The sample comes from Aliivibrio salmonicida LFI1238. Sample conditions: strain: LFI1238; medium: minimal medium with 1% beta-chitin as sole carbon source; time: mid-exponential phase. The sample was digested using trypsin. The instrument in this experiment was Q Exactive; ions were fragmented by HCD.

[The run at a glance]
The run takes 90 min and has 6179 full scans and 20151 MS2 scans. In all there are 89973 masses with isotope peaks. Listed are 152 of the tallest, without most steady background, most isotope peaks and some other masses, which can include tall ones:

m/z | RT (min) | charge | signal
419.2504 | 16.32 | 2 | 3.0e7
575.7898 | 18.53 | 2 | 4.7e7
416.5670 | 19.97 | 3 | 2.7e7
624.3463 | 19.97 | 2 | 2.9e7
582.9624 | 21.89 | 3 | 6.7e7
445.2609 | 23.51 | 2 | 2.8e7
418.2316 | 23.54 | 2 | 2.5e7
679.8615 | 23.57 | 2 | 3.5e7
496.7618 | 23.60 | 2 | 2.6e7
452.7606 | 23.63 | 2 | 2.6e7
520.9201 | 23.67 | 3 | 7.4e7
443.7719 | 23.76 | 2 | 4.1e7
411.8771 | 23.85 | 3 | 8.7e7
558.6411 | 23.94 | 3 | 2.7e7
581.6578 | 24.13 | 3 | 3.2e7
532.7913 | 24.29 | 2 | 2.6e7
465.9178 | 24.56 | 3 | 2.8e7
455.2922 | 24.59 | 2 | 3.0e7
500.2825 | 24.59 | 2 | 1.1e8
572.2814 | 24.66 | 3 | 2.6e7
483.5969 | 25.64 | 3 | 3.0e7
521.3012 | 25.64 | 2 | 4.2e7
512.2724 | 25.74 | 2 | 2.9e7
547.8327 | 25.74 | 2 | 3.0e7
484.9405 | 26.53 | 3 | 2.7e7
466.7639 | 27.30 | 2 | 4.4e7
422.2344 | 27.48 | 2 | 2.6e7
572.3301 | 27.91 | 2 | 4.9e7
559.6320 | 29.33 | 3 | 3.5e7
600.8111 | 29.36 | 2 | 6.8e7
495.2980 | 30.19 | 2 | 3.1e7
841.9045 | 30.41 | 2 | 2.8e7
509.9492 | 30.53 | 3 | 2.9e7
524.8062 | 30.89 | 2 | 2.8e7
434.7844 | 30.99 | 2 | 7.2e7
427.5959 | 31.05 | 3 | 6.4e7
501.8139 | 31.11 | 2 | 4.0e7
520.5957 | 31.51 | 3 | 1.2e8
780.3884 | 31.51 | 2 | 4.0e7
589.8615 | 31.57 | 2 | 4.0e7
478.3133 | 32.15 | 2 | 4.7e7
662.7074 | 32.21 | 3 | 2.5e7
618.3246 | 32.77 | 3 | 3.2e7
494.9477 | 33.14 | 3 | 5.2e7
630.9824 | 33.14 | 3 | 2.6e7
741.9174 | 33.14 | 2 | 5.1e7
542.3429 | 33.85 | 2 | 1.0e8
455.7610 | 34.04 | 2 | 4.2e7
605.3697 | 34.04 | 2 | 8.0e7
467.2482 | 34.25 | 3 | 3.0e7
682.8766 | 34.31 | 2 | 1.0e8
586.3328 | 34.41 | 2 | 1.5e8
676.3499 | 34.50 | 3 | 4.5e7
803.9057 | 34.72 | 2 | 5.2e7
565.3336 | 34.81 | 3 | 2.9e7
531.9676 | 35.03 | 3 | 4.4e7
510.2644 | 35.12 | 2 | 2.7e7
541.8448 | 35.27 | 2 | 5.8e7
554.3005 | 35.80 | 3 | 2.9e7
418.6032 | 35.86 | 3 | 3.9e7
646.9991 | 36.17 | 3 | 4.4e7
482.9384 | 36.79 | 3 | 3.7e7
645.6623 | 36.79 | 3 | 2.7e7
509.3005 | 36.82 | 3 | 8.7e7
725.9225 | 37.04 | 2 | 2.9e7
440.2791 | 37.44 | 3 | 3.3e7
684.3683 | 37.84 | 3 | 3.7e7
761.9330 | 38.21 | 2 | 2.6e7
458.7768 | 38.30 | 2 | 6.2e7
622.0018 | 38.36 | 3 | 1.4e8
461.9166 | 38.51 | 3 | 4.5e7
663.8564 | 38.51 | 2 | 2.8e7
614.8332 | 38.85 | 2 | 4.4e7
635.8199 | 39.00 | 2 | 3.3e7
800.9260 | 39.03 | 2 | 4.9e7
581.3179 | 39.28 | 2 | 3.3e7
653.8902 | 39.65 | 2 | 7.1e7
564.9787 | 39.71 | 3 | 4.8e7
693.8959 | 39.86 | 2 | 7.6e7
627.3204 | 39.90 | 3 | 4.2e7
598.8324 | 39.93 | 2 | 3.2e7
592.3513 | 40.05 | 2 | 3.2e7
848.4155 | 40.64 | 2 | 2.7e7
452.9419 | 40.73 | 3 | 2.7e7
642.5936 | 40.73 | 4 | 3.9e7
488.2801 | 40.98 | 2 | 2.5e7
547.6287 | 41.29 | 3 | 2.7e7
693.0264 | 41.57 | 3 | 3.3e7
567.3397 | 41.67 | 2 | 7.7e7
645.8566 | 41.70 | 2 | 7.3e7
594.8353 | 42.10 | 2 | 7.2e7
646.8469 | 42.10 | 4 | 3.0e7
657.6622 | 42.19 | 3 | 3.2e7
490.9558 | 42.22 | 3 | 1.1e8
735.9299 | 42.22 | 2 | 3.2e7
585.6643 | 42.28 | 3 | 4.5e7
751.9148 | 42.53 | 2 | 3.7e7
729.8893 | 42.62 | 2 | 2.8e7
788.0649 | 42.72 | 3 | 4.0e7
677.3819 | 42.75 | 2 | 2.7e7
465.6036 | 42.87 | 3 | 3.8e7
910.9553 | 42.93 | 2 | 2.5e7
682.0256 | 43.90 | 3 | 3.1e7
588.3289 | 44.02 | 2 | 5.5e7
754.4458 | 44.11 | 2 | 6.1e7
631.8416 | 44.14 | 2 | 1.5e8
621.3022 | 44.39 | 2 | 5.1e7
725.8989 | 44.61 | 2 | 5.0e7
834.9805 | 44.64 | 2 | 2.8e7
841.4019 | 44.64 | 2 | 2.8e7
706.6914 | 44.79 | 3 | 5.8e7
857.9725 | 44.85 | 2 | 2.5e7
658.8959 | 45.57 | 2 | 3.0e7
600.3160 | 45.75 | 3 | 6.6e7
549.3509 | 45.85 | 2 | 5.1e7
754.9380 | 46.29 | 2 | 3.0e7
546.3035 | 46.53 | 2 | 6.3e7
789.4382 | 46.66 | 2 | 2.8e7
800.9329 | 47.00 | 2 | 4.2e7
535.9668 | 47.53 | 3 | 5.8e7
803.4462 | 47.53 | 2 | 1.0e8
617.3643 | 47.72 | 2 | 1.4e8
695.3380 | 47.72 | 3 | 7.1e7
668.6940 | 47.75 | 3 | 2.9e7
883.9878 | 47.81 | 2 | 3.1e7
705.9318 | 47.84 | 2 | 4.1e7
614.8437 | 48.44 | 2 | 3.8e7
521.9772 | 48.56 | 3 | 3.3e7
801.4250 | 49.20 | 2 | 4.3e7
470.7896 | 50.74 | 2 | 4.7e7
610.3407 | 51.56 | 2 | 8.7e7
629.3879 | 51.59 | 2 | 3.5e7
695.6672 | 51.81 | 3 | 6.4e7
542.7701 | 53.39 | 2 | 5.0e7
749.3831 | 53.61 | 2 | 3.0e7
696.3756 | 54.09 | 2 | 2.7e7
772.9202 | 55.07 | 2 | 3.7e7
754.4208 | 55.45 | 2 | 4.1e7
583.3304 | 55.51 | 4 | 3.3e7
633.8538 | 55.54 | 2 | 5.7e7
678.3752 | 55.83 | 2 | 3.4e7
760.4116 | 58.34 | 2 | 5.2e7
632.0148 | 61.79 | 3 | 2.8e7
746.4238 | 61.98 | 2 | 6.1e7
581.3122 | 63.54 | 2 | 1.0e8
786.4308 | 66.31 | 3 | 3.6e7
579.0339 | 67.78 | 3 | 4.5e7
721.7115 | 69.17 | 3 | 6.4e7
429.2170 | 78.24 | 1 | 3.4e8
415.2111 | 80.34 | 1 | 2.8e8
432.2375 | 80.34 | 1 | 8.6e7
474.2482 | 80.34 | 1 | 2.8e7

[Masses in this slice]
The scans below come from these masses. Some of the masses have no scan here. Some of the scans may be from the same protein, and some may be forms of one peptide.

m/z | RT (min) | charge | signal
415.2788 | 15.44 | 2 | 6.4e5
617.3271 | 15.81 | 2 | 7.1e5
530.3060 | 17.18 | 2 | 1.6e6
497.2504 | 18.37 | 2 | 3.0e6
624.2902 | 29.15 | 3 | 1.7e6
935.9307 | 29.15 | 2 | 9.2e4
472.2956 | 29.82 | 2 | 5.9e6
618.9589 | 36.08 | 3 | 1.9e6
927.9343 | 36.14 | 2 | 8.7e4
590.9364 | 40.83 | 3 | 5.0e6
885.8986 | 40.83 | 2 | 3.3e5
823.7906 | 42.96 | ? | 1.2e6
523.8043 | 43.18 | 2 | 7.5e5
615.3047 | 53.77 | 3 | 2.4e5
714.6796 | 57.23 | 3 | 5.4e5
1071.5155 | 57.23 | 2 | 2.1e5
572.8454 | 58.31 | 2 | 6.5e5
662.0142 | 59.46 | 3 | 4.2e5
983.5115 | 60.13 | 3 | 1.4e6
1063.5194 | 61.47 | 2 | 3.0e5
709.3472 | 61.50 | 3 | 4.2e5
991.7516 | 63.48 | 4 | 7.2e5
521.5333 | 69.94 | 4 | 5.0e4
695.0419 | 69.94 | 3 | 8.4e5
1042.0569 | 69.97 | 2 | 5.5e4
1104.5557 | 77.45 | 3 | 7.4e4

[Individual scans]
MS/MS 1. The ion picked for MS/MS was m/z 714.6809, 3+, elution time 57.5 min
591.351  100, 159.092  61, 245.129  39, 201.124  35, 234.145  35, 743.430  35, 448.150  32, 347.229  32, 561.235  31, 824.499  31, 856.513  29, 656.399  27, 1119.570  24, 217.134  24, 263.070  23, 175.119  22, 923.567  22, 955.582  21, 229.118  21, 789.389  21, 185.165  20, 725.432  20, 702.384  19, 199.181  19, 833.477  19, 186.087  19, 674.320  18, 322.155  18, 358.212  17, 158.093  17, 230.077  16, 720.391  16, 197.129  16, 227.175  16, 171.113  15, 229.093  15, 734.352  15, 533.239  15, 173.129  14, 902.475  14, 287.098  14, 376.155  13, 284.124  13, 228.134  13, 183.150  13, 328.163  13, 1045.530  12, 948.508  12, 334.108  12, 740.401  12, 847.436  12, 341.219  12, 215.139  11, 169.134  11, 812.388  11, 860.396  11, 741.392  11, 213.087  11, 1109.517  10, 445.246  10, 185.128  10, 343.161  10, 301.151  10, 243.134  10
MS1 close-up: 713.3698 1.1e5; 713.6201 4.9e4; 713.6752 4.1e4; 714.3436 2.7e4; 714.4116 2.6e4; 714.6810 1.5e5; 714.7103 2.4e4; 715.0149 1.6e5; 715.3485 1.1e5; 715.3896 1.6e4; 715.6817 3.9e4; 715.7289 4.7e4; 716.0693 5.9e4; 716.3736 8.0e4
Match: NADM(+15.99)IIWYGNDLEPFLSK - near certain
Source protein: High-affinity zinc uptake system protein ZnuA (znuA, B6EHW0)
Peak assignments: 234.145 -> y2, 347.229 -> y3, 591.351 -> y5, 720.391 -> y6, 833.477 -> y7, 948.508 -> y8, 1119.570 -> y10, 186.087 -> b2, 448.150 -> b4, 561.235 -> b5, 674.320 -> b6, 860.396 -> b7, 702.384 -> y6-18, 1045.530 -> y9-17, 158.093 -> a2, 533.239 -> a5, 287.098 -> internal GND, 334.108 -> internal ADM(+15.99), 343.161 -> internal NDL, 358.212 -> internal PFL, 376.155 -> internal DM(+15.99)I, 445.246 -> internal PFLS, 159.092 -> imm. W

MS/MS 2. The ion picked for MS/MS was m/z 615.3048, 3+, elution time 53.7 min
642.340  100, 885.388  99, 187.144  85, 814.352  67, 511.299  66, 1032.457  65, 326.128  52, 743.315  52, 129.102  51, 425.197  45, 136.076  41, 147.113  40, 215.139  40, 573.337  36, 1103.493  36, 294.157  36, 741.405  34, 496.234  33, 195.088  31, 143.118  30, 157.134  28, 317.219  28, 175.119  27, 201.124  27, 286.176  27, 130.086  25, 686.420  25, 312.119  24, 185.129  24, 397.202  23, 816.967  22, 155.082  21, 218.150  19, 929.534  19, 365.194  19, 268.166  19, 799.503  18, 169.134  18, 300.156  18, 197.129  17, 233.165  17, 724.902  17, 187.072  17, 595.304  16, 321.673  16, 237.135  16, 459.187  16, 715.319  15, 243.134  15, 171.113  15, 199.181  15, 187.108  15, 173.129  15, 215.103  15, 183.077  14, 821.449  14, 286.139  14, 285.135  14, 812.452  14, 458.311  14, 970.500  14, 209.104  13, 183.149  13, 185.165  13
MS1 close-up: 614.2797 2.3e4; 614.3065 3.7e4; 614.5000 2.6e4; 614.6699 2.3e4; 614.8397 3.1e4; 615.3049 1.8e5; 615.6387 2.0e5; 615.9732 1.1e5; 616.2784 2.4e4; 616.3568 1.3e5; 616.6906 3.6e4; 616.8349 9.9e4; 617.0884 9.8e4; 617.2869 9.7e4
Match: (-17.03)-QAEFFHAAFAVMGHVAK - near certain
Source protein: Co-chaperone protein DjlA (djlA, B6EL52)
Peak assignments: 147.113 -> y1, 218.150 -> y2, 317.219 -> y3, 511.299 -> y5, 642.340 -> y6, 321.673 -> y6^2, 741.405 -> y7, 812.452 -> y8, 183.077 -> b2, 312.119 -> b3, 459.187 -> b4, 743.315 -> b6, 814.352 -> b7, 885.388 -> b8, 1032.457 -> b9, 1103.493 -> b10, 129.102 -> y1-18, 130.086 -> y1-17, 201.124 -> y2-17, 155.082 -> a2, 715.319 -> a6, 143.118 -> internal AV-28, 171.113 -> internal AV, 195.088 -> internal GH, 209.104 -> internal HA, 237.135 -> internal HV, 285.135 -> internal FH, 294.157 -> internal GHV, 326.128 -> internal MGH, 365.194 -> internal GHVA, 425.197 -> internal VMGH

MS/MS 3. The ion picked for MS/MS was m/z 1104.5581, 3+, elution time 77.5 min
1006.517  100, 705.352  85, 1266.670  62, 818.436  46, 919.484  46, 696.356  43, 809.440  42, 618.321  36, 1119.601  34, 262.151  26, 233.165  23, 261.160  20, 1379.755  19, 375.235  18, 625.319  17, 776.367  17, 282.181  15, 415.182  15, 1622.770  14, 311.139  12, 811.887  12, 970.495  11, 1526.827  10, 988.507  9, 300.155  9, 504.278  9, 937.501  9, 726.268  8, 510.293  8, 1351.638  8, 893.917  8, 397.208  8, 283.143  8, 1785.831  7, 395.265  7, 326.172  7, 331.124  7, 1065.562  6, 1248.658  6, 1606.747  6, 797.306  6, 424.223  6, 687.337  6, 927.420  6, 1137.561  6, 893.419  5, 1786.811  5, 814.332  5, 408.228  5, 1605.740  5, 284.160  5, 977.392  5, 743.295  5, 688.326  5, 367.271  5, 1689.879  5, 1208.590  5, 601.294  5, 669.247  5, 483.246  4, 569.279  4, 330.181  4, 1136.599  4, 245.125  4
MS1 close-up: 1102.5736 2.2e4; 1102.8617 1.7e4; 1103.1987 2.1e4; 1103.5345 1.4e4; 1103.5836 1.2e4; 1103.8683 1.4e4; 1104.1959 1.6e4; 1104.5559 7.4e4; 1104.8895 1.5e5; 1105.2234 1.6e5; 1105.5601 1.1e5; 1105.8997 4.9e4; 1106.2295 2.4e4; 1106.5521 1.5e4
Match: GELDPLAIQQADENGAYFIFLSTISNELSR - near certain
Source protein: High-affinity zinc uptake system protein ZnuA (znuA, B6EHW0)
Peak assignments: 262.151 -> y2, 375.235 -> y3, 504.278 -> y4, 618.321 -> y5, 705.352 -> y6, 818.436 -> y7, 919.484 -> y8, 1006.517 -> y9, 1119.601 -> y10, 1266.670 -> y11, 1379.755 -> y12, 1526.827 -> y13, 1689.879 -> y14, 300.155 -> b3, 415.182 -> b4, 625.319 -> b6, 696.356 -> b7, 809.440 -> b8, 937.501 -> b9, 1065.562 -> b10, 1136.599 -> b11, 1622.770 -> b16, 1785.831 -> b17, 245.125 -> y2-17, 601.294 -> y5-17, 687.337 -> y6-18, 688.326 -> y6-17, 988.507 -> y9-18, 1248.658 -> y11-18, 1605.740 -> b16-17, 233.165 -> internal FI-28, 261.160 -> internal FI, 282.181 -> internal PLA, 283.143 -> internal YF-28, 311.139 -> internal YF, 326.172 -> internal LDP, 331.124 -> internal SNE, 395.265 -> internal PLAI, 397.208 -> internal DPLA, 408.228 -> internal FIF, 424.223 -> internal YFI, 1606.747 -> b16-17 isotope

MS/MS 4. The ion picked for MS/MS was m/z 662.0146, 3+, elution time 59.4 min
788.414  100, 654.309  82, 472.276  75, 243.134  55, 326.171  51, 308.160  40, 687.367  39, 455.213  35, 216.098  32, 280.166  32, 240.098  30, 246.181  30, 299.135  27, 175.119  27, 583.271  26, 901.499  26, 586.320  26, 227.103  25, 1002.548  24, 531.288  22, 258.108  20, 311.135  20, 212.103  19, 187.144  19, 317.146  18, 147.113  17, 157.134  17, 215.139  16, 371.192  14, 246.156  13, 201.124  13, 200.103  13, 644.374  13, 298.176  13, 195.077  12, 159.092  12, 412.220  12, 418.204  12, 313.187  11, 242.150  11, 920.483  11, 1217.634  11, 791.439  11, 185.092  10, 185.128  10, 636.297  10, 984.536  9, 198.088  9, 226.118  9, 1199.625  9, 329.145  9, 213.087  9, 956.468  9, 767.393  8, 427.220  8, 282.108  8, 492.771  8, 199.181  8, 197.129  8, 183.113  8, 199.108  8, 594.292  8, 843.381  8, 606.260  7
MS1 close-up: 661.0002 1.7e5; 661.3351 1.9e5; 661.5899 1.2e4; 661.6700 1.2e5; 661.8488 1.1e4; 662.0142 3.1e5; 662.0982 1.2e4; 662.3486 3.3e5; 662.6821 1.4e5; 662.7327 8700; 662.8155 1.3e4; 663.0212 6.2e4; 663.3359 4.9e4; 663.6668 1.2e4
Match: VTIASTAFDGSLTM(+15.99)KAAQR - long shot
Source protein: Protein ThiJ (thiJ, B6EIB5), if the peptide is right
Peak assignments: 175.119 -> y1, 201.124 -> b2, 472.276 -> b5, 183.113 -> b2-18

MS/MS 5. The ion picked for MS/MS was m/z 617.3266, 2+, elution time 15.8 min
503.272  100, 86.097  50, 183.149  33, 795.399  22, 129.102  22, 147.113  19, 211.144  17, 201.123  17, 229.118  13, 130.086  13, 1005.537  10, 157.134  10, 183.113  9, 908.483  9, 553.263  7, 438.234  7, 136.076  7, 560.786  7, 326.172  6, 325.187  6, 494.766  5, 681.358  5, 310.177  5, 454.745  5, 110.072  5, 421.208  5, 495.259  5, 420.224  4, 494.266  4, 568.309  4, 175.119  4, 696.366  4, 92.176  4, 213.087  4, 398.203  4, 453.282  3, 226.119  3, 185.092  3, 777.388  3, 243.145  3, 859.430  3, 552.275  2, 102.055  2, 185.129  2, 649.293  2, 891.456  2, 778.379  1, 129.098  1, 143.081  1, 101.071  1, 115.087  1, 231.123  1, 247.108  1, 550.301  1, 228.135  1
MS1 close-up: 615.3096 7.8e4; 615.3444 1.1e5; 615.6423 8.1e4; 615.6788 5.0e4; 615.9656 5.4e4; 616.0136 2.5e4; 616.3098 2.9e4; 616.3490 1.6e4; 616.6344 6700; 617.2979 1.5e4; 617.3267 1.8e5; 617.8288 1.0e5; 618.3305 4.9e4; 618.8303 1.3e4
Match: IDPLNKDQYK - near certain
Source protein: High-affinity zinc uptake system protein ZnuA (znuA, B6EHW0)
Peak assignments: 147.113 -> y1, 310.177 -> y2, 438.234 -> y3, 553.263 -> y4, 681.358 -> y5, 795.399 -> y6, 398.203 -> y6^2, 908.483 -> y7, 454.745 -> y7^2, 1005.537 -> y8, 503.272 -> y8^2, 560.786 -> y9^2, 229.118 -> b2, 326.172 -> b3, 129.102 -> y1-18, 130.086 -> y1-17, 420.224 -> y3-18, 421.208 -> y3-17, 777.388 -> y6-18, 778.379 -> y6-17, 891.456 -> y7-17, 494.266 -> y8-18^2, 552.275 -> y9-17^2, 201.123 -> a2, 183.149 -> internal PL-28, 185.092 -> internal DP-28, 211.144 -> internal PL, 213.087 -> internal DP, 228.135 -> internal LN, 243.145 -> internal NK, 325.187 -> internal PLN, 453.282 -> internal PLNK, 568.309 -> internal PLNKD, 696.366 -> internal PLNKDQ, 86.097 -> imm. L/I, 101.071 -> imm. Q, 136.076 -> imm. Y, 494.766 -> y8-18^2 isotope

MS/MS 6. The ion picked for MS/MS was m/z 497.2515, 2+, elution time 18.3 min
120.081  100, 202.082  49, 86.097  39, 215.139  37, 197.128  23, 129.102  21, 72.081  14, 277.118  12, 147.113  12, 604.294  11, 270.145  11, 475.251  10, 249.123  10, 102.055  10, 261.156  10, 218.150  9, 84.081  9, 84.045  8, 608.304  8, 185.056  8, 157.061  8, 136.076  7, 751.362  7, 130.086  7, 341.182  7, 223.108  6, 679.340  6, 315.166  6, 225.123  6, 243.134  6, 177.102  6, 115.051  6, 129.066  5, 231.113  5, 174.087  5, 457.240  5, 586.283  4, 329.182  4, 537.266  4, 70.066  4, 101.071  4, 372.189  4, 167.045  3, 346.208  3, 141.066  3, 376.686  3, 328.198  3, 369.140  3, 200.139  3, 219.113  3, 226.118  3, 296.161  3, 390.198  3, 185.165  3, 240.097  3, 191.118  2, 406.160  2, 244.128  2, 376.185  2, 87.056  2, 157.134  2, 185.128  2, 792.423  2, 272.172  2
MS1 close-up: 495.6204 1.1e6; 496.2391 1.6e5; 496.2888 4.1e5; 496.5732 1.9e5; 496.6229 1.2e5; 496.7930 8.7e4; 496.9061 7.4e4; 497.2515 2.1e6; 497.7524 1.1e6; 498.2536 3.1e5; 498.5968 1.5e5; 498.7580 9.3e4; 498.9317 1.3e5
Match: SNLAAFENK - very likely
Source protein: High-affinity zinc uptake system protein ZnuA (znuA, B6EHW0)
Peak assignments: 147.113 -> y1, 261.156 -> y2, 390.198 -> y3, 537.266 -> y4, 608.304 -> y5, 679.340 -> y6, 792.423 -> y7, 202.082 -> b2, 315.166 -> b3, 457.240 -> b5, 129.102 -> y1-18, 130.086 -> y1-17, 244.128 -> y2-17, 372.189 -> y3-18, 185.056 -> b2-17, 174.087 -> a2, 157.134 -> internal LA-28, 185.128 -> internal LA, 191.118 -> internal AF-28, 219.113 -> internal AF, 249.123 -> internal FE-28, 277.118 -> internal FE, 84.045 -> imm. E-18, 84.081 -> imm. K-17, 86.097 -> imm. L/I, 87.056 -> imm. N, 102.055 -> imm. E, 120.081 -> imm. F
Likely co-fragmented peptide: ELFEEQAK [z=2] - 218.150 -> y2, 243.134 -> b2, 346.208 -> y3, 475.251 -> y4, 604.294 -> y5, 751.362 -> y6

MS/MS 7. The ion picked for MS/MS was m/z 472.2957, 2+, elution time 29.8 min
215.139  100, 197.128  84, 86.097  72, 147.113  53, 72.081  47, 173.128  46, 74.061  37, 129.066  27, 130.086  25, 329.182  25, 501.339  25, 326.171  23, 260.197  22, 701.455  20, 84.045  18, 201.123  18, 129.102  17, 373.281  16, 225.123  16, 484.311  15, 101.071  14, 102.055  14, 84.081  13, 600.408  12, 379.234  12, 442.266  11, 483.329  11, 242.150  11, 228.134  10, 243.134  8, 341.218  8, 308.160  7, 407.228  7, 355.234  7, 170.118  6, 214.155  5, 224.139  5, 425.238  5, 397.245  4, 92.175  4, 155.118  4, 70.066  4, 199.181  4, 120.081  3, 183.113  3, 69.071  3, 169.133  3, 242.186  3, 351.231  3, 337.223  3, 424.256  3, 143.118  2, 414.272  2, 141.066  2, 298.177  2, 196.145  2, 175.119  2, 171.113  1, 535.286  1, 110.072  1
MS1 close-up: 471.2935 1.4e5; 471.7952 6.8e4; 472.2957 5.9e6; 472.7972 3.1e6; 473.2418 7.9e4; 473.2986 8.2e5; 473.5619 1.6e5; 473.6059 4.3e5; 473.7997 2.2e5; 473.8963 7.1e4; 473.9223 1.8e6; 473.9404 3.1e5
Match: EITVQLIK - near certain
Source protein: High-affinity zinc uptake system protein ZnuA (znuA, B6EHW0)
Peak assignments: 147.113 -> y1, 260.197 -> y2, 373.281 -> y3, 501.339 -> y4, 600.408 -> y5, 701.455 -> y6, 351.231 -> y6^2, 243.134 -> b2, 129.102 -> y1-18, 130.086 -> y1-17, 242.186 -> y2-18, 483.329 -> y4-18, 484.311 -> y4-17, 225.123 -> b2-18, 326.171 -> b3-18, 425.238 -> b4-18, 102.055 -> a1, 215.139 -> a2, 173.128 -> internal TV-28, 183.113 -> internal TV-18, 201.123 -> internal TV, 214.155 -> internal QL-28, 228.134 -> internal VQ, 242.150 -> internal QL, 329.182 -> internal TVQ, 341.218 -> internal VQL, 355.234 -> internal QLI, 442.266 -> internal ITVQ, 72.081 -> imm. V, 74.061 -> imm. T, 84.045 -> imm. E-18, 84.081 -> imm. K-17, 86.097 -> imm. L/I, 101.071 -> imm. Q

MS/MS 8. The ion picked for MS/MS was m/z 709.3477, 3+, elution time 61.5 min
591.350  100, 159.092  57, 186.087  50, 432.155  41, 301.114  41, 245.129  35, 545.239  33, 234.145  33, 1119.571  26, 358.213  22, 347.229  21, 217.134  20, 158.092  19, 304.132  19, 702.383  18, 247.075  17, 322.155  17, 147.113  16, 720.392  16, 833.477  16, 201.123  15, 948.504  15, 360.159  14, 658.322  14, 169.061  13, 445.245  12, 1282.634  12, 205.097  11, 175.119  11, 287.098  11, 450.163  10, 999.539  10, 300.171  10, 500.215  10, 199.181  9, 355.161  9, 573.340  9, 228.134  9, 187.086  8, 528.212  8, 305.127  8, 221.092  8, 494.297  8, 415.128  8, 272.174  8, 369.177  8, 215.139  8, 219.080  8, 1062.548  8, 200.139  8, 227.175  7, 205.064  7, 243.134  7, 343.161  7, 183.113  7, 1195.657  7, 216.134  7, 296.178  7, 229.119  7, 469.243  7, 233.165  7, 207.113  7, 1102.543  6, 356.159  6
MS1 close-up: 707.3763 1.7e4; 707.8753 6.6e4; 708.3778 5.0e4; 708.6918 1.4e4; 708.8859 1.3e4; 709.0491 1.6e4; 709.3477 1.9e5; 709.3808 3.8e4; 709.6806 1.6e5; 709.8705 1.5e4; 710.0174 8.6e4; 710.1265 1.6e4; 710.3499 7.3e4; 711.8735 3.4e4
Against scan 1, the neutral mass is about 16.00 Da lighter. Shared peaks include that scan's b2, y2, y3, y5, y6, y7, y8 and y10. Shifted by that mass: that scan's b4 to 432.155, b5 to 545.239, b6 to 658.322.
Match: NADMIIWYGNDLEPFLSK - near certain
Source protein: High-affinity zinc uptake system protein ZnuA (znuA, B6EHW0)
Peak assignments: 147.113 -> y1, 234.145 -> y2, 347.229 -> y3, 494.297 -> y4, 591.350 -> y5, 296.178 -> y5^2, 720.392 -> y6, 833.477 -> y7, 948.504 -> y8, 1062.548 -> y9, 1119.571 -> y10, 1282.634 -> y11, 186.087 -> b2, 301.114 -> b3, 432.155 -> b4, 545.239 -> b5, 658.322 -> b6, 216.134 -> y2-18, 573.340 -> y5-18, 702.383 -> y6-18, 1102.543 -> y10-17, 169.061 -> b2-17, 415.128 -> b4-17, 528.212 -> b5-17, 158.092 -> a2, 183.113 -> internal LS-18, 199.181 -> internal II-28, 201.123 -> internal LS, 215.139 -> internal LE-28, 217.134 -> internal PF-28, 219.080 -> internal DM-28, 221.092 -> internal YG, 227.175 -> internal II, 229.119 -> internal DL, 243.134 -> internal LE, 245.129 -> internal PF, 247.075 -> internal DM, 272.174 -> internal IW-28, 287.098 -> internal GND, 300.171 -> internal IW, 343.161 -> internal NDL, 358.213 -> internal MII, 360.159 -> internal DMI, 445.245 -> internal PFLS, 450.163 -> internal YGND, 159.092 -> imm. W

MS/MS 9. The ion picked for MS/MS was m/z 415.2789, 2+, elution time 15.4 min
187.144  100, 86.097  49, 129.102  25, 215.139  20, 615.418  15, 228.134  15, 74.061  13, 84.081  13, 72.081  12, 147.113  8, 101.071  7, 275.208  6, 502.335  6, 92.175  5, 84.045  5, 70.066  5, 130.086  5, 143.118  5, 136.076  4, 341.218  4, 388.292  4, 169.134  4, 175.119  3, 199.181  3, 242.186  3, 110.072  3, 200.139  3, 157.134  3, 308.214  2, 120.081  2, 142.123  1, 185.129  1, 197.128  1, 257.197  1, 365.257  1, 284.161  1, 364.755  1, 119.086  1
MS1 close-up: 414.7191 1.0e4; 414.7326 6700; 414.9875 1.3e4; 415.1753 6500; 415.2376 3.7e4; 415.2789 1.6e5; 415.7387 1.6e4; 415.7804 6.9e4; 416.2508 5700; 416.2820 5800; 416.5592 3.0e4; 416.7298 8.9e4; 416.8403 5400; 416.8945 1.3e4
Match: TLINIKK - near certain
Source protein: High-affinity zinc uptake system protein ZnuA (znuA, B6EHW0)
Peak assignments: 147.113 -> y1, 275.208 -> y2, 388.292 -> y3, 502.335 -> y4, 615.418 -> y5, 308.214 -> y5^2, 364.755 -> y6^2, 215.139 -> b2, 129.102 -> y1-18, 130.086 -> y1-17, 257.197 -> y2-18, 197.128 -> b2-18, 74.061 -> a1, 187.144 -> a2, 200.139 -> internal IN-28, 228.134 -> internal IN, 242.186 -> internal IK, 341.218 -> internal LIN, 84.081 -> imm. K-17, 86.097 -> imm. L/I

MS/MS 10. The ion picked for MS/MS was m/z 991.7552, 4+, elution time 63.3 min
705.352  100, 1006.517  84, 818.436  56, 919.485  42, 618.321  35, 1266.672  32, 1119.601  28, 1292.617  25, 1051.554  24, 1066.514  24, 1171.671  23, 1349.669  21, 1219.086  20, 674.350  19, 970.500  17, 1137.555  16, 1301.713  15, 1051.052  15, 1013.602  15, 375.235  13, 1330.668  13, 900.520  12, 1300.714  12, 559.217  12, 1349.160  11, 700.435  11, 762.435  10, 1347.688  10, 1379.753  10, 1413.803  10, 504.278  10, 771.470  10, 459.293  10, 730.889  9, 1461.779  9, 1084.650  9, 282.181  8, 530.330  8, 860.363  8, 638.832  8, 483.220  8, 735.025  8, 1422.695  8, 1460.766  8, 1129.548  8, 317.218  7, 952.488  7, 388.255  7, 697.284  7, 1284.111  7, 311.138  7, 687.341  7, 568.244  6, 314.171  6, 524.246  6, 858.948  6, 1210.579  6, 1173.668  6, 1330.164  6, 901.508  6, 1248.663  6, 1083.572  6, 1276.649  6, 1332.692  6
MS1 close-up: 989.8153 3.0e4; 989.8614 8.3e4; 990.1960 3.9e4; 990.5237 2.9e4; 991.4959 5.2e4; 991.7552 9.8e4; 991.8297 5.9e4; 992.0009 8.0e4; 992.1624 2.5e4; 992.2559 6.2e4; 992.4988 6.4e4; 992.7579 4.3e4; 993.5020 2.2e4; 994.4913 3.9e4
Match: GTEVHKGELDPLAIQQADENGAYFIFLSTISNELSR via the M+1 peak - near certain
Source protein: High-affinity zinc uptake system protein ZnuA (znuA, B6EHW0)
Peak assignments: 375.235 -> y3, 504.278 -> y4, 618.321 -> y5, 705.352 -> y6, 818.436 -> y7, 919.485 -> y8, 1006.517 -> y9, 1119.601 -> y10, 1266.672 -> y11, 1379.753 -> y12, 524.246 -> b5, 1066.514 -> b10, 1276.649 -> b12, 638.832 -> b12^2, 1347.688 -> b13, 674.350 -> b13^2, 1460.766 -> b14, 730.889 -> b14^2, 858.948 -> b16^2, 735.025 -> b21^3, 1137.555 -> b22^2, 1219.086 -> b23^2, 1292.617 -> b24^2, 1349.160 -> b25^2, 1422.695 -> b26^2, 687.341 -> y6-18, 1248.663 -> y11-18, 1330.668 -> b13-17, 1210.579 -> b23-17^2, 1284.111 -> b24-17^2, 282.181 -> internal PLA, 311.138 -> internal YF, 1349.669 -> b25^2 isotope, 1461.779 -> b14 isotope

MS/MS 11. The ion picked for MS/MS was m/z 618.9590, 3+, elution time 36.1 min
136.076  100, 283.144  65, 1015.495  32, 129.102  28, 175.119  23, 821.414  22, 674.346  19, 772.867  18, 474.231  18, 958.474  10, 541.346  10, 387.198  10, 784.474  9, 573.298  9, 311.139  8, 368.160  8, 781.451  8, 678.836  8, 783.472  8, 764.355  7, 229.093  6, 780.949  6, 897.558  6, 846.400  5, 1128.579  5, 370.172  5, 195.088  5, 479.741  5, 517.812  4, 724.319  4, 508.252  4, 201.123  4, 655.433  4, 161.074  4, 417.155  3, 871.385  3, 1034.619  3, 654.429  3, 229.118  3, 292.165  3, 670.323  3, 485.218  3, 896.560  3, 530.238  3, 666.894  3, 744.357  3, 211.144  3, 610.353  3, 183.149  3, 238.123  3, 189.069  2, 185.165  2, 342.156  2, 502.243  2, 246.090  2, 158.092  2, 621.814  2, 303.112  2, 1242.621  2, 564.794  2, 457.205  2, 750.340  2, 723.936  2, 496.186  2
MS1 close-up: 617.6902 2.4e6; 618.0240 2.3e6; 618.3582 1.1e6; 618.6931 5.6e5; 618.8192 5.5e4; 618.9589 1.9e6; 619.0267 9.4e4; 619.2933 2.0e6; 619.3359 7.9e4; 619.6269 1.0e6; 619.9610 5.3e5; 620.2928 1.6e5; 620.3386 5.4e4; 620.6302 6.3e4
Match: YFGMNNLGHFTVSPDR - near certain
Source protein: High-affinity zinc uptake system protein ZnuA (znuA, B6EHW0)
Peak assignments: 175.119 -> y1, 387.198 -> y3, 474.231 -> y4, 573.298 -> y5, 674.346 -> y6, 821.414 -> y7, 958.474 -> y8, 479.741 -> y8^2, 1015.495 -> y9, 508.252 -> y9^2, 1128.579 -> y10, 564.794 -> y10^2, 1242.621 -> y11, 621.814 -> y11^2, 678.836 -> y12^2, 744.357 -> y13^2, 772.867 -> y14^2, 846.400 -> y15^2, 311.139 -> b2, 368.160 -> b3, 158.092 -> y1-17, 370.172 -> y3-17, 457.205 -> y4-17, 670.323 -> y12-17^2, 764.355 -> y14-17^2, 283.144 -> a2, 161.074 -> internal GM-28, 189.069 -> internal GM, 195.088 -> internal GH, 201.123 -> internal TV, 229.093 -> internal NN, 246.090 -> internal MN, 303.112 -> internal GMN, 342.156 -> internal GHF, 417.155 -> internal GMNN, 136.076 -> imm. Y
Likely co-fragmented peptide: YKDLIGQHIELPIVGR [z=3] - 292.165 -> b2, 541.346 -> y5, 654.429 -> y6, 783.472 -> y7, 896.560 -> y8

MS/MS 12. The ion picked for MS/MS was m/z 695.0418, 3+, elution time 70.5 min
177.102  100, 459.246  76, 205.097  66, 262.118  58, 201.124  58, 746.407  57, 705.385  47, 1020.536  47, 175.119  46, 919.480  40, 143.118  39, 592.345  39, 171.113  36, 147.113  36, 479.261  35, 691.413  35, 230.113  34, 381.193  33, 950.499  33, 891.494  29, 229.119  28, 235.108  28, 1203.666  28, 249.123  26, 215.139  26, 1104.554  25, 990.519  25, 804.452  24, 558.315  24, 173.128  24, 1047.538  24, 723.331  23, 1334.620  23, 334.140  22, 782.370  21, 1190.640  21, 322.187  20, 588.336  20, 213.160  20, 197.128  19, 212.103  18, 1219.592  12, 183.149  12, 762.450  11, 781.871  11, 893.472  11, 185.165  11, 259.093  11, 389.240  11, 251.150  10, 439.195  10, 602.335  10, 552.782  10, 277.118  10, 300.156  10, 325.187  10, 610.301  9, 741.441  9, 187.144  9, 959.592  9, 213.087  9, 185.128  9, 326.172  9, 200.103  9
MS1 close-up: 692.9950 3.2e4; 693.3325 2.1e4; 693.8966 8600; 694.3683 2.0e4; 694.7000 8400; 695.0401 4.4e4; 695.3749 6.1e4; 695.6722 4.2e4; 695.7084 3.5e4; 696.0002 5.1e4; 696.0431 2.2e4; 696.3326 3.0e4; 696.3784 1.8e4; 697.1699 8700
Match: DILHIVAEELGFSAAQLEK - near certain
Source protein: Co-chaperone protein DjlA (djlA, B6EL52)
Peak assignments: 147.113 -> y1, 389.240 -> y3, 588.336 -> y5, 746.407 -> y7, 893.472 -> y8, 950.499 -> y9, 229.119 -> b2, 479.261 -> b4, 592.345 -> b5, 691.413 -> b6, 762.450 -> b7, 891.494 -> b8, 1020.536 -> b9, 1190.640 -> b11, 919.480 -> y17-17^2, 201.124 -> a2, 212.103 -> internal SAA-18, 230.113 -> internal SAA, 300.156 -> internal VAE

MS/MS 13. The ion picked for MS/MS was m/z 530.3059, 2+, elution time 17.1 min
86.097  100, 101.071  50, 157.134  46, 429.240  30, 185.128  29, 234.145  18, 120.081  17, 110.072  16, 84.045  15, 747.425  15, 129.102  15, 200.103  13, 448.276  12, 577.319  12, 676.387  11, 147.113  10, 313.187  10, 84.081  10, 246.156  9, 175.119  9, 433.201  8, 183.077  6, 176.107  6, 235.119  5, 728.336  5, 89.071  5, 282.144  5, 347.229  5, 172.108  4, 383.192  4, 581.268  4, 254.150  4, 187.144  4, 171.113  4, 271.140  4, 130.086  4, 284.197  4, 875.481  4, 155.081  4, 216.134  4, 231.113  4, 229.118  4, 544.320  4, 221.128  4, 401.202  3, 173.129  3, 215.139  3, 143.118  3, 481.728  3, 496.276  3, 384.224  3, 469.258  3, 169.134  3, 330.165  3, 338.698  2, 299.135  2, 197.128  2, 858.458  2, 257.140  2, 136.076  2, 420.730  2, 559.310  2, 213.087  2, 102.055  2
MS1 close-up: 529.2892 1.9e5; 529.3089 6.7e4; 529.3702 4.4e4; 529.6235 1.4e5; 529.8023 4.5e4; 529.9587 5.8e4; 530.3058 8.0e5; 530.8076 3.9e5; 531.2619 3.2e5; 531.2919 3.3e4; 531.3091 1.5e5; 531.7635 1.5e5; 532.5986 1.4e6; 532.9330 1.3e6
Match: LAQAVETISK - near certain
Source protein: High-affinity zinc uptake system protein ZnuA (znuA, B6EHW0)
Peak assignments: 147.113 -> y1, 234.145 -> y2, 347.229 -> y3, 448.276 -> y4, 577.319 -> y5, 676.387 -> y6, 338.698 -> y6^2, 747.425 -> y7, 875.481 -> y8, 185.128 -> b2, 313.187 -> b3, 384.224 -> b4, 129.102 -> y1-18, 130.086 -> y1-17, 216.134 -> y2-18, 559.310 -> y5-18, 858.458 -> y8-17, 429.240 -> y8-18^2, 157.134 -> a2, 143.118 -> internal AV-28, 171.113 -> internal AV, 172.108 -> internal AQ-28, 187.144 -> internal TI-28, 197.128 -> internal TI-18, 200.103 -> internal AQ, 215.139 -> internal TI, 229.118 -> internal VE, 271.140 -> internal AQA, 330.165 -> internal VET, 401.202 -> internal AVET, 84.045 -> imm. E-18, 84.081 -> imm. K-17, 86.097 -> imm. L/I, 101.071 -> imm. Q, 102.055 -> imm. E

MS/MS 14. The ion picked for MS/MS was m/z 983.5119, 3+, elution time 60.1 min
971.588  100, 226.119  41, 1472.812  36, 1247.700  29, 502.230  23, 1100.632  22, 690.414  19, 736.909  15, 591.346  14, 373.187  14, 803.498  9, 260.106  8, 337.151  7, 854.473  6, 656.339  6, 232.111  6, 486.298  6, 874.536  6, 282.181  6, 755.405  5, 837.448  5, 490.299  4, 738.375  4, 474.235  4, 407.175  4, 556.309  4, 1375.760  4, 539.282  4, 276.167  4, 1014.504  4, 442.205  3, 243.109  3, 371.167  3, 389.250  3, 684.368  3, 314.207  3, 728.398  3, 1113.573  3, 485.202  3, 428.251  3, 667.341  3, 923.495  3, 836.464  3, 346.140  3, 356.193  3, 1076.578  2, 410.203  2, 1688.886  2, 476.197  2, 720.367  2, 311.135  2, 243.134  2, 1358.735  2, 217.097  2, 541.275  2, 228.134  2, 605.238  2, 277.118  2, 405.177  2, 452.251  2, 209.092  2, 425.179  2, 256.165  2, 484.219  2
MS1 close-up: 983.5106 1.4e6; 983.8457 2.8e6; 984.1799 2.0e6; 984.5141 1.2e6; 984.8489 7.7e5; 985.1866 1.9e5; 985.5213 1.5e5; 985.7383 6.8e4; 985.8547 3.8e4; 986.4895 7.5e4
Match: SLLNQQAVC(+57.02)VFSEPQFEPAIVTTITR - near certain
Source protein: High-affinity zinc uptake system protein ZnuA (znuA, B6EHW0)
Peak assignments: 276.167 -> y2, 389.250 -> y3, 490.299 -> y4, 591.346 -> y5, 690.414 -> y6, 803.498 -> y7, 874.536 -> y8, 971.588 -> y9, 486.298 -> y9^2, 1100.632 -> y10, 1247.700 -> y11, 1375.760 -> y12, 1472.812 -> y13, 736.909 -> y13^2, 1688.886 -> y15, 314.207 -> b3, 428.251 -> b4, 556.309 -> b5, 684.368 -> b6, 755.405 -> b7, 854.473 -> b8, 1014.504 -> b9, 1113.573 -> b10, 1358.735 -> y12-17, 728.398 -> y13-17^2, 539.282 -> b5-17, 667.341 -> b6-17, 738.375 -> b7-17, 836.464 -> b8-18, 837.448 -> b8-17, 226.119 -> internal PQ, 228.134 -> internal LN, 232.111 -> internal VC(+57.02)-28, 243.109 -> internal NQ, 260.106 -> internal VC(+57.02), 277.118 -> internal FE, 282.181 -> internal PAI, 356.193 -> internal LNQ, 371.167 -> internal NQQ, 373.187 -> internal PQF, 405.177 -> internal QFE, 407.175 -> internal C(+57.02)VF, 442.205 -> internal NQQA, 502.230 -> internal EPQF

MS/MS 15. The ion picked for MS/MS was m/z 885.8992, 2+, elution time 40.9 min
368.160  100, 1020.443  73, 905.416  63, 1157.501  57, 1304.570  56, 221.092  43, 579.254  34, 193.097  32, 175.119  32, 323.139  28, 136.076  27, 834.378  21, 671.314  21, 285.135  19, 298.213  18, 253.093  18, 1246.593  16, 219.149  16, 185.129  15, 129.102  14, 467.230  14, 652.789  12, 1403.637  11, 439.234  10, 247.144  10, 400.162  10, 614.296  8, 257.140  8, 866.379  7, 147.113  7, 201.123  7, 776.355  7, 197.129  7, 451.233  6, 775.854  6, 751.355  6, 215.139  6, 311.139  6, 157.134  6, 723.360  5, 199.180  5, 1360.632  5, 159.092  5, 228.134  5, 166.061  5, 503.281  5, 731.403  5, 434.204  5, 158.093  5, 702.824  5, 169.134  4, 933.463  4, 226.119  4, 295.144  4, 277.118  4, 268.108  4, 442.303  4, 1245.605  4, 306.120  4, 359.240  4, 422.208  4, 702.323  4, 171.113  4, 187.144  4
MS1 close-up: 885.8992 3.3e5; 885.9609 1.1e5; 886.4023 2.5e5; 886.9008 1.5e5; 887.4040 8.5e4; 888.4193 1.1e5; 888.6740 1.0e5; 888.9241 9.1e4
Match: GYFVFHDAYGYFER - near certain
Source protein: High-affinity zinc uptake system protein ZnuA (znuA, B6EHW0)
Peak assignments: 175.119 -> y1, 451.233 -> y3, 671.314 -> y5, 834.378 -> y6, 905.416 -> y7, 1020.443 -> y8, 1304.570 -> y10, 652.789 -> y10^2, 1403.637 -> y11, 702.323 -> y11^2, 775.854 -> y12^2, 221.092 -> b2, 368.160 -> b3, 467.230 -> b4, 614.296 -> b5, 751.355 -> b6, 866.379 -> b7, 1157.501 -> b10, 579.254 -> b10^2, 158.093 -> y1-17, 434.204 -> y3-17, 193.097 -> a2, 439.234 -> a4, 723.360 -> a6, 219.149 -> internal FV-28, 247.144 -> internal FV, 253.093 -> internal HD, 257.140 -> internal FH-28, 277.118 -> internal FE, 285.135 -> internal FH, 311.139 -> internal YF, 400.162 -> internal FHD, 136.076 -> imm. Y, 702.824 -> y11^2 isotope, 776.355 -> y12^2 isotope

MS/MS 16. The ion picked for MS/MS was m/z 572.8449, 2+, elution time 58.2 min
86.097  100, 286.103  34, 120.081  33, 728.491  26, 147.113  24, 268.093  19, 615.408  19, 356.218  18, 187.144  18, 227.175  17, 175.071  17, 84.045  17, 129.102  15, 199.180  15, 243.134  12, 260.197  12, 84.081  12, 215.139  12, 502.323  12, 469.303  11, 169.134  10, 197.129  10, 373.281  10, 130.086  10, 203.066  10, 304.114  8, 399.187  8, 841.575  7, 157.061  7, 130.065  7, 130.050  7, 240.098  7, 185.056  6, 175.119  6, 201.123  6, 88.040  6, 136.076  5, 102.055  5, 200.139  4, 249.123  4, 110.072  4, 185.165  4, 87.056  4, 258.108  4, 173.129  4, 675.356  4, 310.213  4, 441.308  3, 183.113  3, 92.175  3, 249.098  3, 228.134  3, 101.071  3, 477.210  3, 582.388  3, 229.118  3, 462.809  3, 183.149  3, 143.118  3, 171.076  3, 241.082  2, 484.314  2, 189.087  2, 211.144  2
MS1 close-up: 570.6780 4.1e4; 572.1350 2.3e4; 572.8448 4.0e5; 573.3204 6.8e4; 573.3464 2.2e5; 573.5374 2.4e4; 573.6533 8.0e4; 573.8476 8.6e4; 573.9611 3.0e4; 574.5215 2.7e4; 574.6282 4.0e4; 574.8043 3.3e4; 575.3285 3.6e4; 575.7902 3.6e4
Match: DSTLLIELLK - near certain
Source protein: Protein ThiJ (thiJ, B6EIB5)
Peak assignments: 147.113 -> y1, 260.197 -> y2, 373.281 -> y3, 502.323 -> y4, 615.408 -> y5, 728.491 -> y6, 841.575 -> y7, 203.066 -> b2, 304.114 -> b3, 129.102 -> y1-18, 130.086 -> y1-17, 484.314 -> y4-18, 462.809 -> y8-18^2, 185.056 -> b2-18, 286.103 -> b3-18, 399.187 -> b4-18, 88.040 -> a1, 175.071 -> a2, 171.076 -> internal ST-18, 187.144 -> internal TL-28, 189.087 -> internal ST, 197.129 -> internal TL-18, 199.180 -> internal LL-28, 215.139 -> internal TL, 227.175 -> internal LL, 243.134 -> internal IE, 356.218 -> internal LIE, 441.308 -> internal TLLI, 469.303 -> internal LLIE, 84.045 -> imm. E-18, 84.081 -> imm. K-17, 86.097 -> imm. L/I, 102.055 -> imm. E

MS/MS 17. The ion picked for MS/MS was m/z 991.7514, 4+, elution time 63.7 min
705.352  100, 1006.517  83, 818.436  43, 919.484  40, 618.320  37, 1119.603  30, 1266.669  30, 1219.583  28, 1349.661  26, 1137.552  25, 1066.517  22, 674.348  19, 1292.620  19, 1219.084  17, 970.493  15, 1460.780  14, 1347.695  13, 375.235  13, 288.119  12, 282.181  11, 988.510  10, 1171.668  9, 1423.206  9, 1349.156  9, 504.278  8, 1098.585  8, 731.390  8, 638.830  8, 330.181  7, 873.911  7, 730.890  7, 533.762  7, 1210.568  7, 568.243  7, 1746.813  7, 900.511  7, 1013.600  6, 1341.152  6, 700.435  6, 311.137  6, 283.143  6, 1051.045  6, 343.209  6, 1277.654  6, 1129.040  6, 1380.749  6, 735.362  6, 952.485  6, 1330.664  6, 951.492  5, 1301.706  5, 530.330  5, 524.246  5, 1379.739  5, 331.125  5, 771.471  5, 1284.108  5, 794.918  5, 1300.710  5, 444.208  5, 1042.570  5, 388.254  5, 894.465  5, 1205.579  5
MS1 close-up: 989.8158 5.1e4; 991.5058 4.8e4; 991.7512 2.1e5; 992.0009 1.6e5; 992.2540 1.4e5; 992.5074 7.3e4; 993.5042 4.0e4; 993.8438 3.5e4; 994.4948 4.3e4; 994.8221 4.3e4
Match: GTEVHKGELDPLAIQQADENGAYFIFLSTISNELSR via the M+1 peak - near certain
Source protein: High-affinity zinc uptake system protein ZnuA (znuA, B6EHW0)
Peak assignments: 375.235 -> y3, 504.278 -> y4, 618.320 -> y5, 705.352 -> y6, 818.436 -> y7, 919.484 -> y8, 1006.517 -> y9, 1119.603 -> y10, 1266.669 -> y11, 288.119 -> b3, 524.246 -> b5, 951.492 -> b9, 1066.517 -> b10, 533.762 -> b10^2, 638.830 -> b12^2, 1347.695 -> b13, 674.348 -> b13^2, 1460.780 -> b14, 730.890 -> b14^2, 794.918 -> b15^2, 894.465 -> b17^2, 1137.552 -> b22^2, 1219.084 -> b23^2, 1292.620 -> b24^2, 1349.156 -> b25^2, 988.510 -> y9-18, 1330.664 -> b13-17, 1129.040 -> b22-17^2, 1210.568 -> b23-17^2, 1284.108 -> b24-17^2, 282.181 -> internal PLA, 283.143 -> internal YF-28, 311.137 -> internal YF, 331.125 -> internal SNE, 444.208 -> internal ISNE, 731.390 -> b14^2 isotope, 1219.583 -> b23^2 isotope, 1349.661 -> b25^2 isotope

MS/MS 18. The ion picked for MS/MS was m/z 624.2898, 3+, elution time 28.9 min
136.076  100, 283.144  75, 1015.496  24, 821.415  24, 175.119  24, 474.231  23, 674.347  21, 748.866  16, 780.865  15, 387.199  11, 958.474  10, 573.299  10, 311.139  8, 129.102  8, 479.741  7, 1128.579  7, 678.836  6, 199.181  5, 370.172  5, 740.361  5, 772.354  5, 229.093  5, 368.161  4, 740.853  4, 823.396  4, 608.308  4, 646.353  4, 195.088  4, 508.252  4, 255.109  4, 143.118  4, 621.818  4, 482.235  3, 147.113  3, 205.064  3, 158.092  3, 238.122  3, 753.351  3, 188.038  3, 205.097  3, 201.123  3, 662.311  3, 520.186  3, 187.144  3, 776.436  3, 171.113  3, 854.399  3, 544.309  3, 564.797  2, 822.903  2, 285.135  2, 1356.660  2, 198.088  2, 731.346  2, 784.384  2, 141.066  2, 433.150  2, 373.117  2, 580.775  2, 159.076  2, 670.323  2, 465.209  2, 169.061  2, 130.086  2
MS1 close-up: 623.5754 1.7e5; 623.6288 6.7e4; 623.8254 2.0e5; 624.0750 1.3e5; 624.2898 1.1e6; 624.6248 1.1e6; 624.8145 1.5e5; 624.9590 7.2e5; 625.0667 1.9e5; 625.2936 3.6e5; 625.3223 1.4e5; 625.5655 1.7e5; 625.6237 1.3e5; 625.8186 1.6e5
Compared with scan 11, the neutral mass is about 15.99 Da heavier. Shared peaks include that scan's y8, y8^2, y9, y9^2, y10, y10^2, y11^2 and y12^2. Shifted by that mass, divided by the ion's charge: scan 11's y14^2 to 780.865, y15^2 to 854.399.
Match: YFGM(+15.99)NNLGHFTVSPDR - near certain
Source protein: High-affinity zinc uptake system protein ZnuA (znuA, B6EHW0)
Peak assignments: 175.119 -> y1, 387.199 -> y3, 474.231 -> y4, 573.299 -> y5, 674.347 -> y6, 821.415 -> y7, 958.474 -> y8, 479.741 -> y8^2, 1015.496 -> y9, 508.252 -> y9^2, 1128.579 -> y10, 564.797 -> y10^2, 621.818 -> y11^2, 1356.660 -> y12, 678.836 -> y12^2, 780.865 -> y14^2, 854.399 -> y15^2, 311.139 -> b2, 368.161 -> b3, 158.092 -> y1-17, 370.172 -> y3-17, 670.323 -> y12-17^2, 748.866 -> y14-64^2, 772.354 -> y14-17^2, 283.144 -> a2, 143.118 -> internal LG-28, 171.113 -> internal LG, 195.088 -> internal GH, 201.123 -> internal TV, 205.064 -> internal GM(+15.99), 205.097 -> internal FG, 229.093 -> internal NN, 285.135 -> internal HF, 433.150 -> internal GM(+15.99)NN, 136.076 -> imm. Y

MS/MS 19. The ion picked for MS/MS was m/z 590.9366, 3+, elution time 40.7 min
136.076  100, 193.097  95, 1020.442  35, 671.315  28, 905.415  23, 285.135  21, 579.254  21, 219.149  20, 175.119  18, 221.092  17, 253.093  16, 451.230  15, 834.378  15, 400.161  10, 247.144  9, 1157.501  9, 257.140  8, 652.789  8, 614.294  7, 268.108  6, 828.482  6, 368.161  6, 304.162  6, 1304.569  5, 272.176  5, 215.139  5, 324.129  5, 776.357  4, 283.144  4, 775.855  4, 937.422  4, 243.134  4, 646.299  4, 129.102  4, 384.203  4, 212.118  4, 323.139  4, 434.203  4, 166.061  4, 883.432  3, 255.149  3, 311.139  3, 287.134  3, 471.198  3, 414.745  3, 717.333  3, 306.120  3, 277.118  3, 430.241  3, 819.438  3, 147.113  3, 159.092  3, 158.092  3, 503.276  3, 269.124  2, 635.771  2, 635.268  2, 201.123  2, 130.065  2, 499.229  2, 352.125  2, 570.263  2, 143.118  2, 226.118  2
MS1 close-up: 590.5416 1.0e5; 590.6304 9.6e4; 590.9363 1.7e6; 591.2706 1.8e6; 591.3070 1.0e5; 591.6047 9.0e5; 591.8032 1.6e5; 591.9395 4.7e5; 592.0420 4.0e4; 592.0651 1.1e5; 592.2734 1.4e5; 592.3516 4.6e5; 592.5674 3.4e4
Same neutral mass as scan 15, at another charge and at about the same time. Recurring here: that scan's y3, y5, y6, y7, y8, y10, y10^2 and y12^2.
Match: GYFVFHDAYGYFER - near certain
Source protein: High-affinity zinc uptake system protein ZnuA (znuA, B6EHW0)
Peak assignments: 175.119 -> y1, 304.162 -> y2, 451.230 -> y3, 226.118 -> y3^2, 671.315 -> y5, 834.378 -> y6, 905.415 -> y7, 1020.442 -> y8, 1304.569 -> y10, 652.789 -> y10^2, 775.855 -> y12^2, 221.092 -> b2, 368.161 -> b3, 614.294 -> b5, 937.422 -> b8, 1157.501 -> b10, 579.254 -> b10^2, 158.092 -> y1-17, 287.134 -> y2-17, 434.203 -> y3-17, 193.097 -> a2, 219.149 -> internal FV-28, 247.144 -> internal FV, 253.093 -> internal HD, 257.140 -> internal FH-28, 277.118 -> internal FE, 283.144 -> internal YF-28, 285.135 -> internal FH, 311.139 -> internal YF, 324.129 -> internal HDA, 384.203 -> internal VFH, 400.161 -> internal FHD, 471.198 -> internal FHDA, 499.229 -> internal VFHD, 136.076 -> imm. Y, 776.357 -> y12^2 isotope

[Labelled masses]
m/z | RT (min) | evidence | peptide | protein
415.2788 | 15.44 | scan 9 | TLINIKK | znuA
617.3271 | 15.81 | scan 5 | IDPLNKDQYK | znuA
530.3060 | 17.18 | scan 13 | LAQAVETISK | znuA
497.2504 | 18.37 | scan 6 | SNLAAFENK | znuA
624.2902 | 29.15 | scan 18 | YFGM(+15.99)NNLGHFTVSPDR | znuA
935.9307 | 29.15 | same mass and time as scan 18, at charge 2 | YFGM(+15.99)NNLGHFTVSPDR | znuA
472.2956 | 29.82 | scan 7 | EITVQLIK | znuA
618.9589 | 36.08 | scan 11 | YFGMNNLGHFTVSPDR | znuA
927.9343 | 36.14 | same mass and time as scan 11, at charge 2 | YFGMNNLGHFTVSPDR | znuA
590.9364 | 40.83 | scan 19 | GYFVFHDAYGYFER | znuA
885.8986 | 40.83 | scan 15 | GYFVFHDAYGYFER | znuA
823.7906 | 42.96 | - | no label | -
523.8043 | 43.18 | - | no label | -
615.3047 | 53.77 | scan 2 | (-17.03)-QAEFFHAAFAVMGHVAK | djlA
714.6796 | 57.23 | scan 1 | NADM(+15.99)IIWYGNDLEPFLSK | znuA
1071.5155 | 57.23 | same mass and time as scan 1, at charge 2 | NADM(+15.99)IIWYGNDLEPFLSK | znuA
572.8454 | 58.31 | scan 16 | DSTLLIELLK | thiJ
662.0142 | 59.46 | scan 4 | VTIASTAFDGSLTM(+15.99)KAAQR (only a guess) | thiJ, if the peptide is right
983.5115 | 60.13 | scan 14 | SLLNQQAVC(+57.02)VFSEPQFEPAIVTTITR | znuA
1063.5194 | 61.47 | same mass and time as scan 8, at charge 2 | NADMIIWYGNDLEPFLSK | znuA
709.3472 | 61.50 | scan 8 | NADMIIWYGNDLEPFLSK | znuA
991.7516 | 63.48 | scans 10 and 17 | GTEVHKGELDPLAIQQADENGAYFIFLSTISNELSR via the M+1 peak | znuA
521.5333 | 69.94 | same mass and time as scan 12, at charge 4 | DILHIVAEELGFSAAQLEK | djlA
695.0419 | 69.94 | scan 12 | DILHIVAEELGFSAAQLEK | djlA
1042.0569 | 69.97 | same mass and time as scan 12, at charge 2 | DILHIVAEELGFSAAQLEK | djlA
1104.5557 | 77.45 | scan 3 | GELDPLAIQQADENGAYFIFLSTISNELSR | znuA

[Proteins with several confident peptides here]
- Scans 1, 3, 5, 6, 7, 8, 9, 10, 11, 13, 14, 15, 17, 18 and 19: 11 peptides of High-affinity zinc uptake system protein ZnuA (znuA, B6EHW0). These scans cover residues 71-88, 145-181, 190-219 and 225-293 of its 297 residues.
- Scans 2 and 12: 2 peptides of Co-chaperone protein DjlA (djlA, B6EL52). These scans cover residues 56-72 and 157-175 of its 283 residues.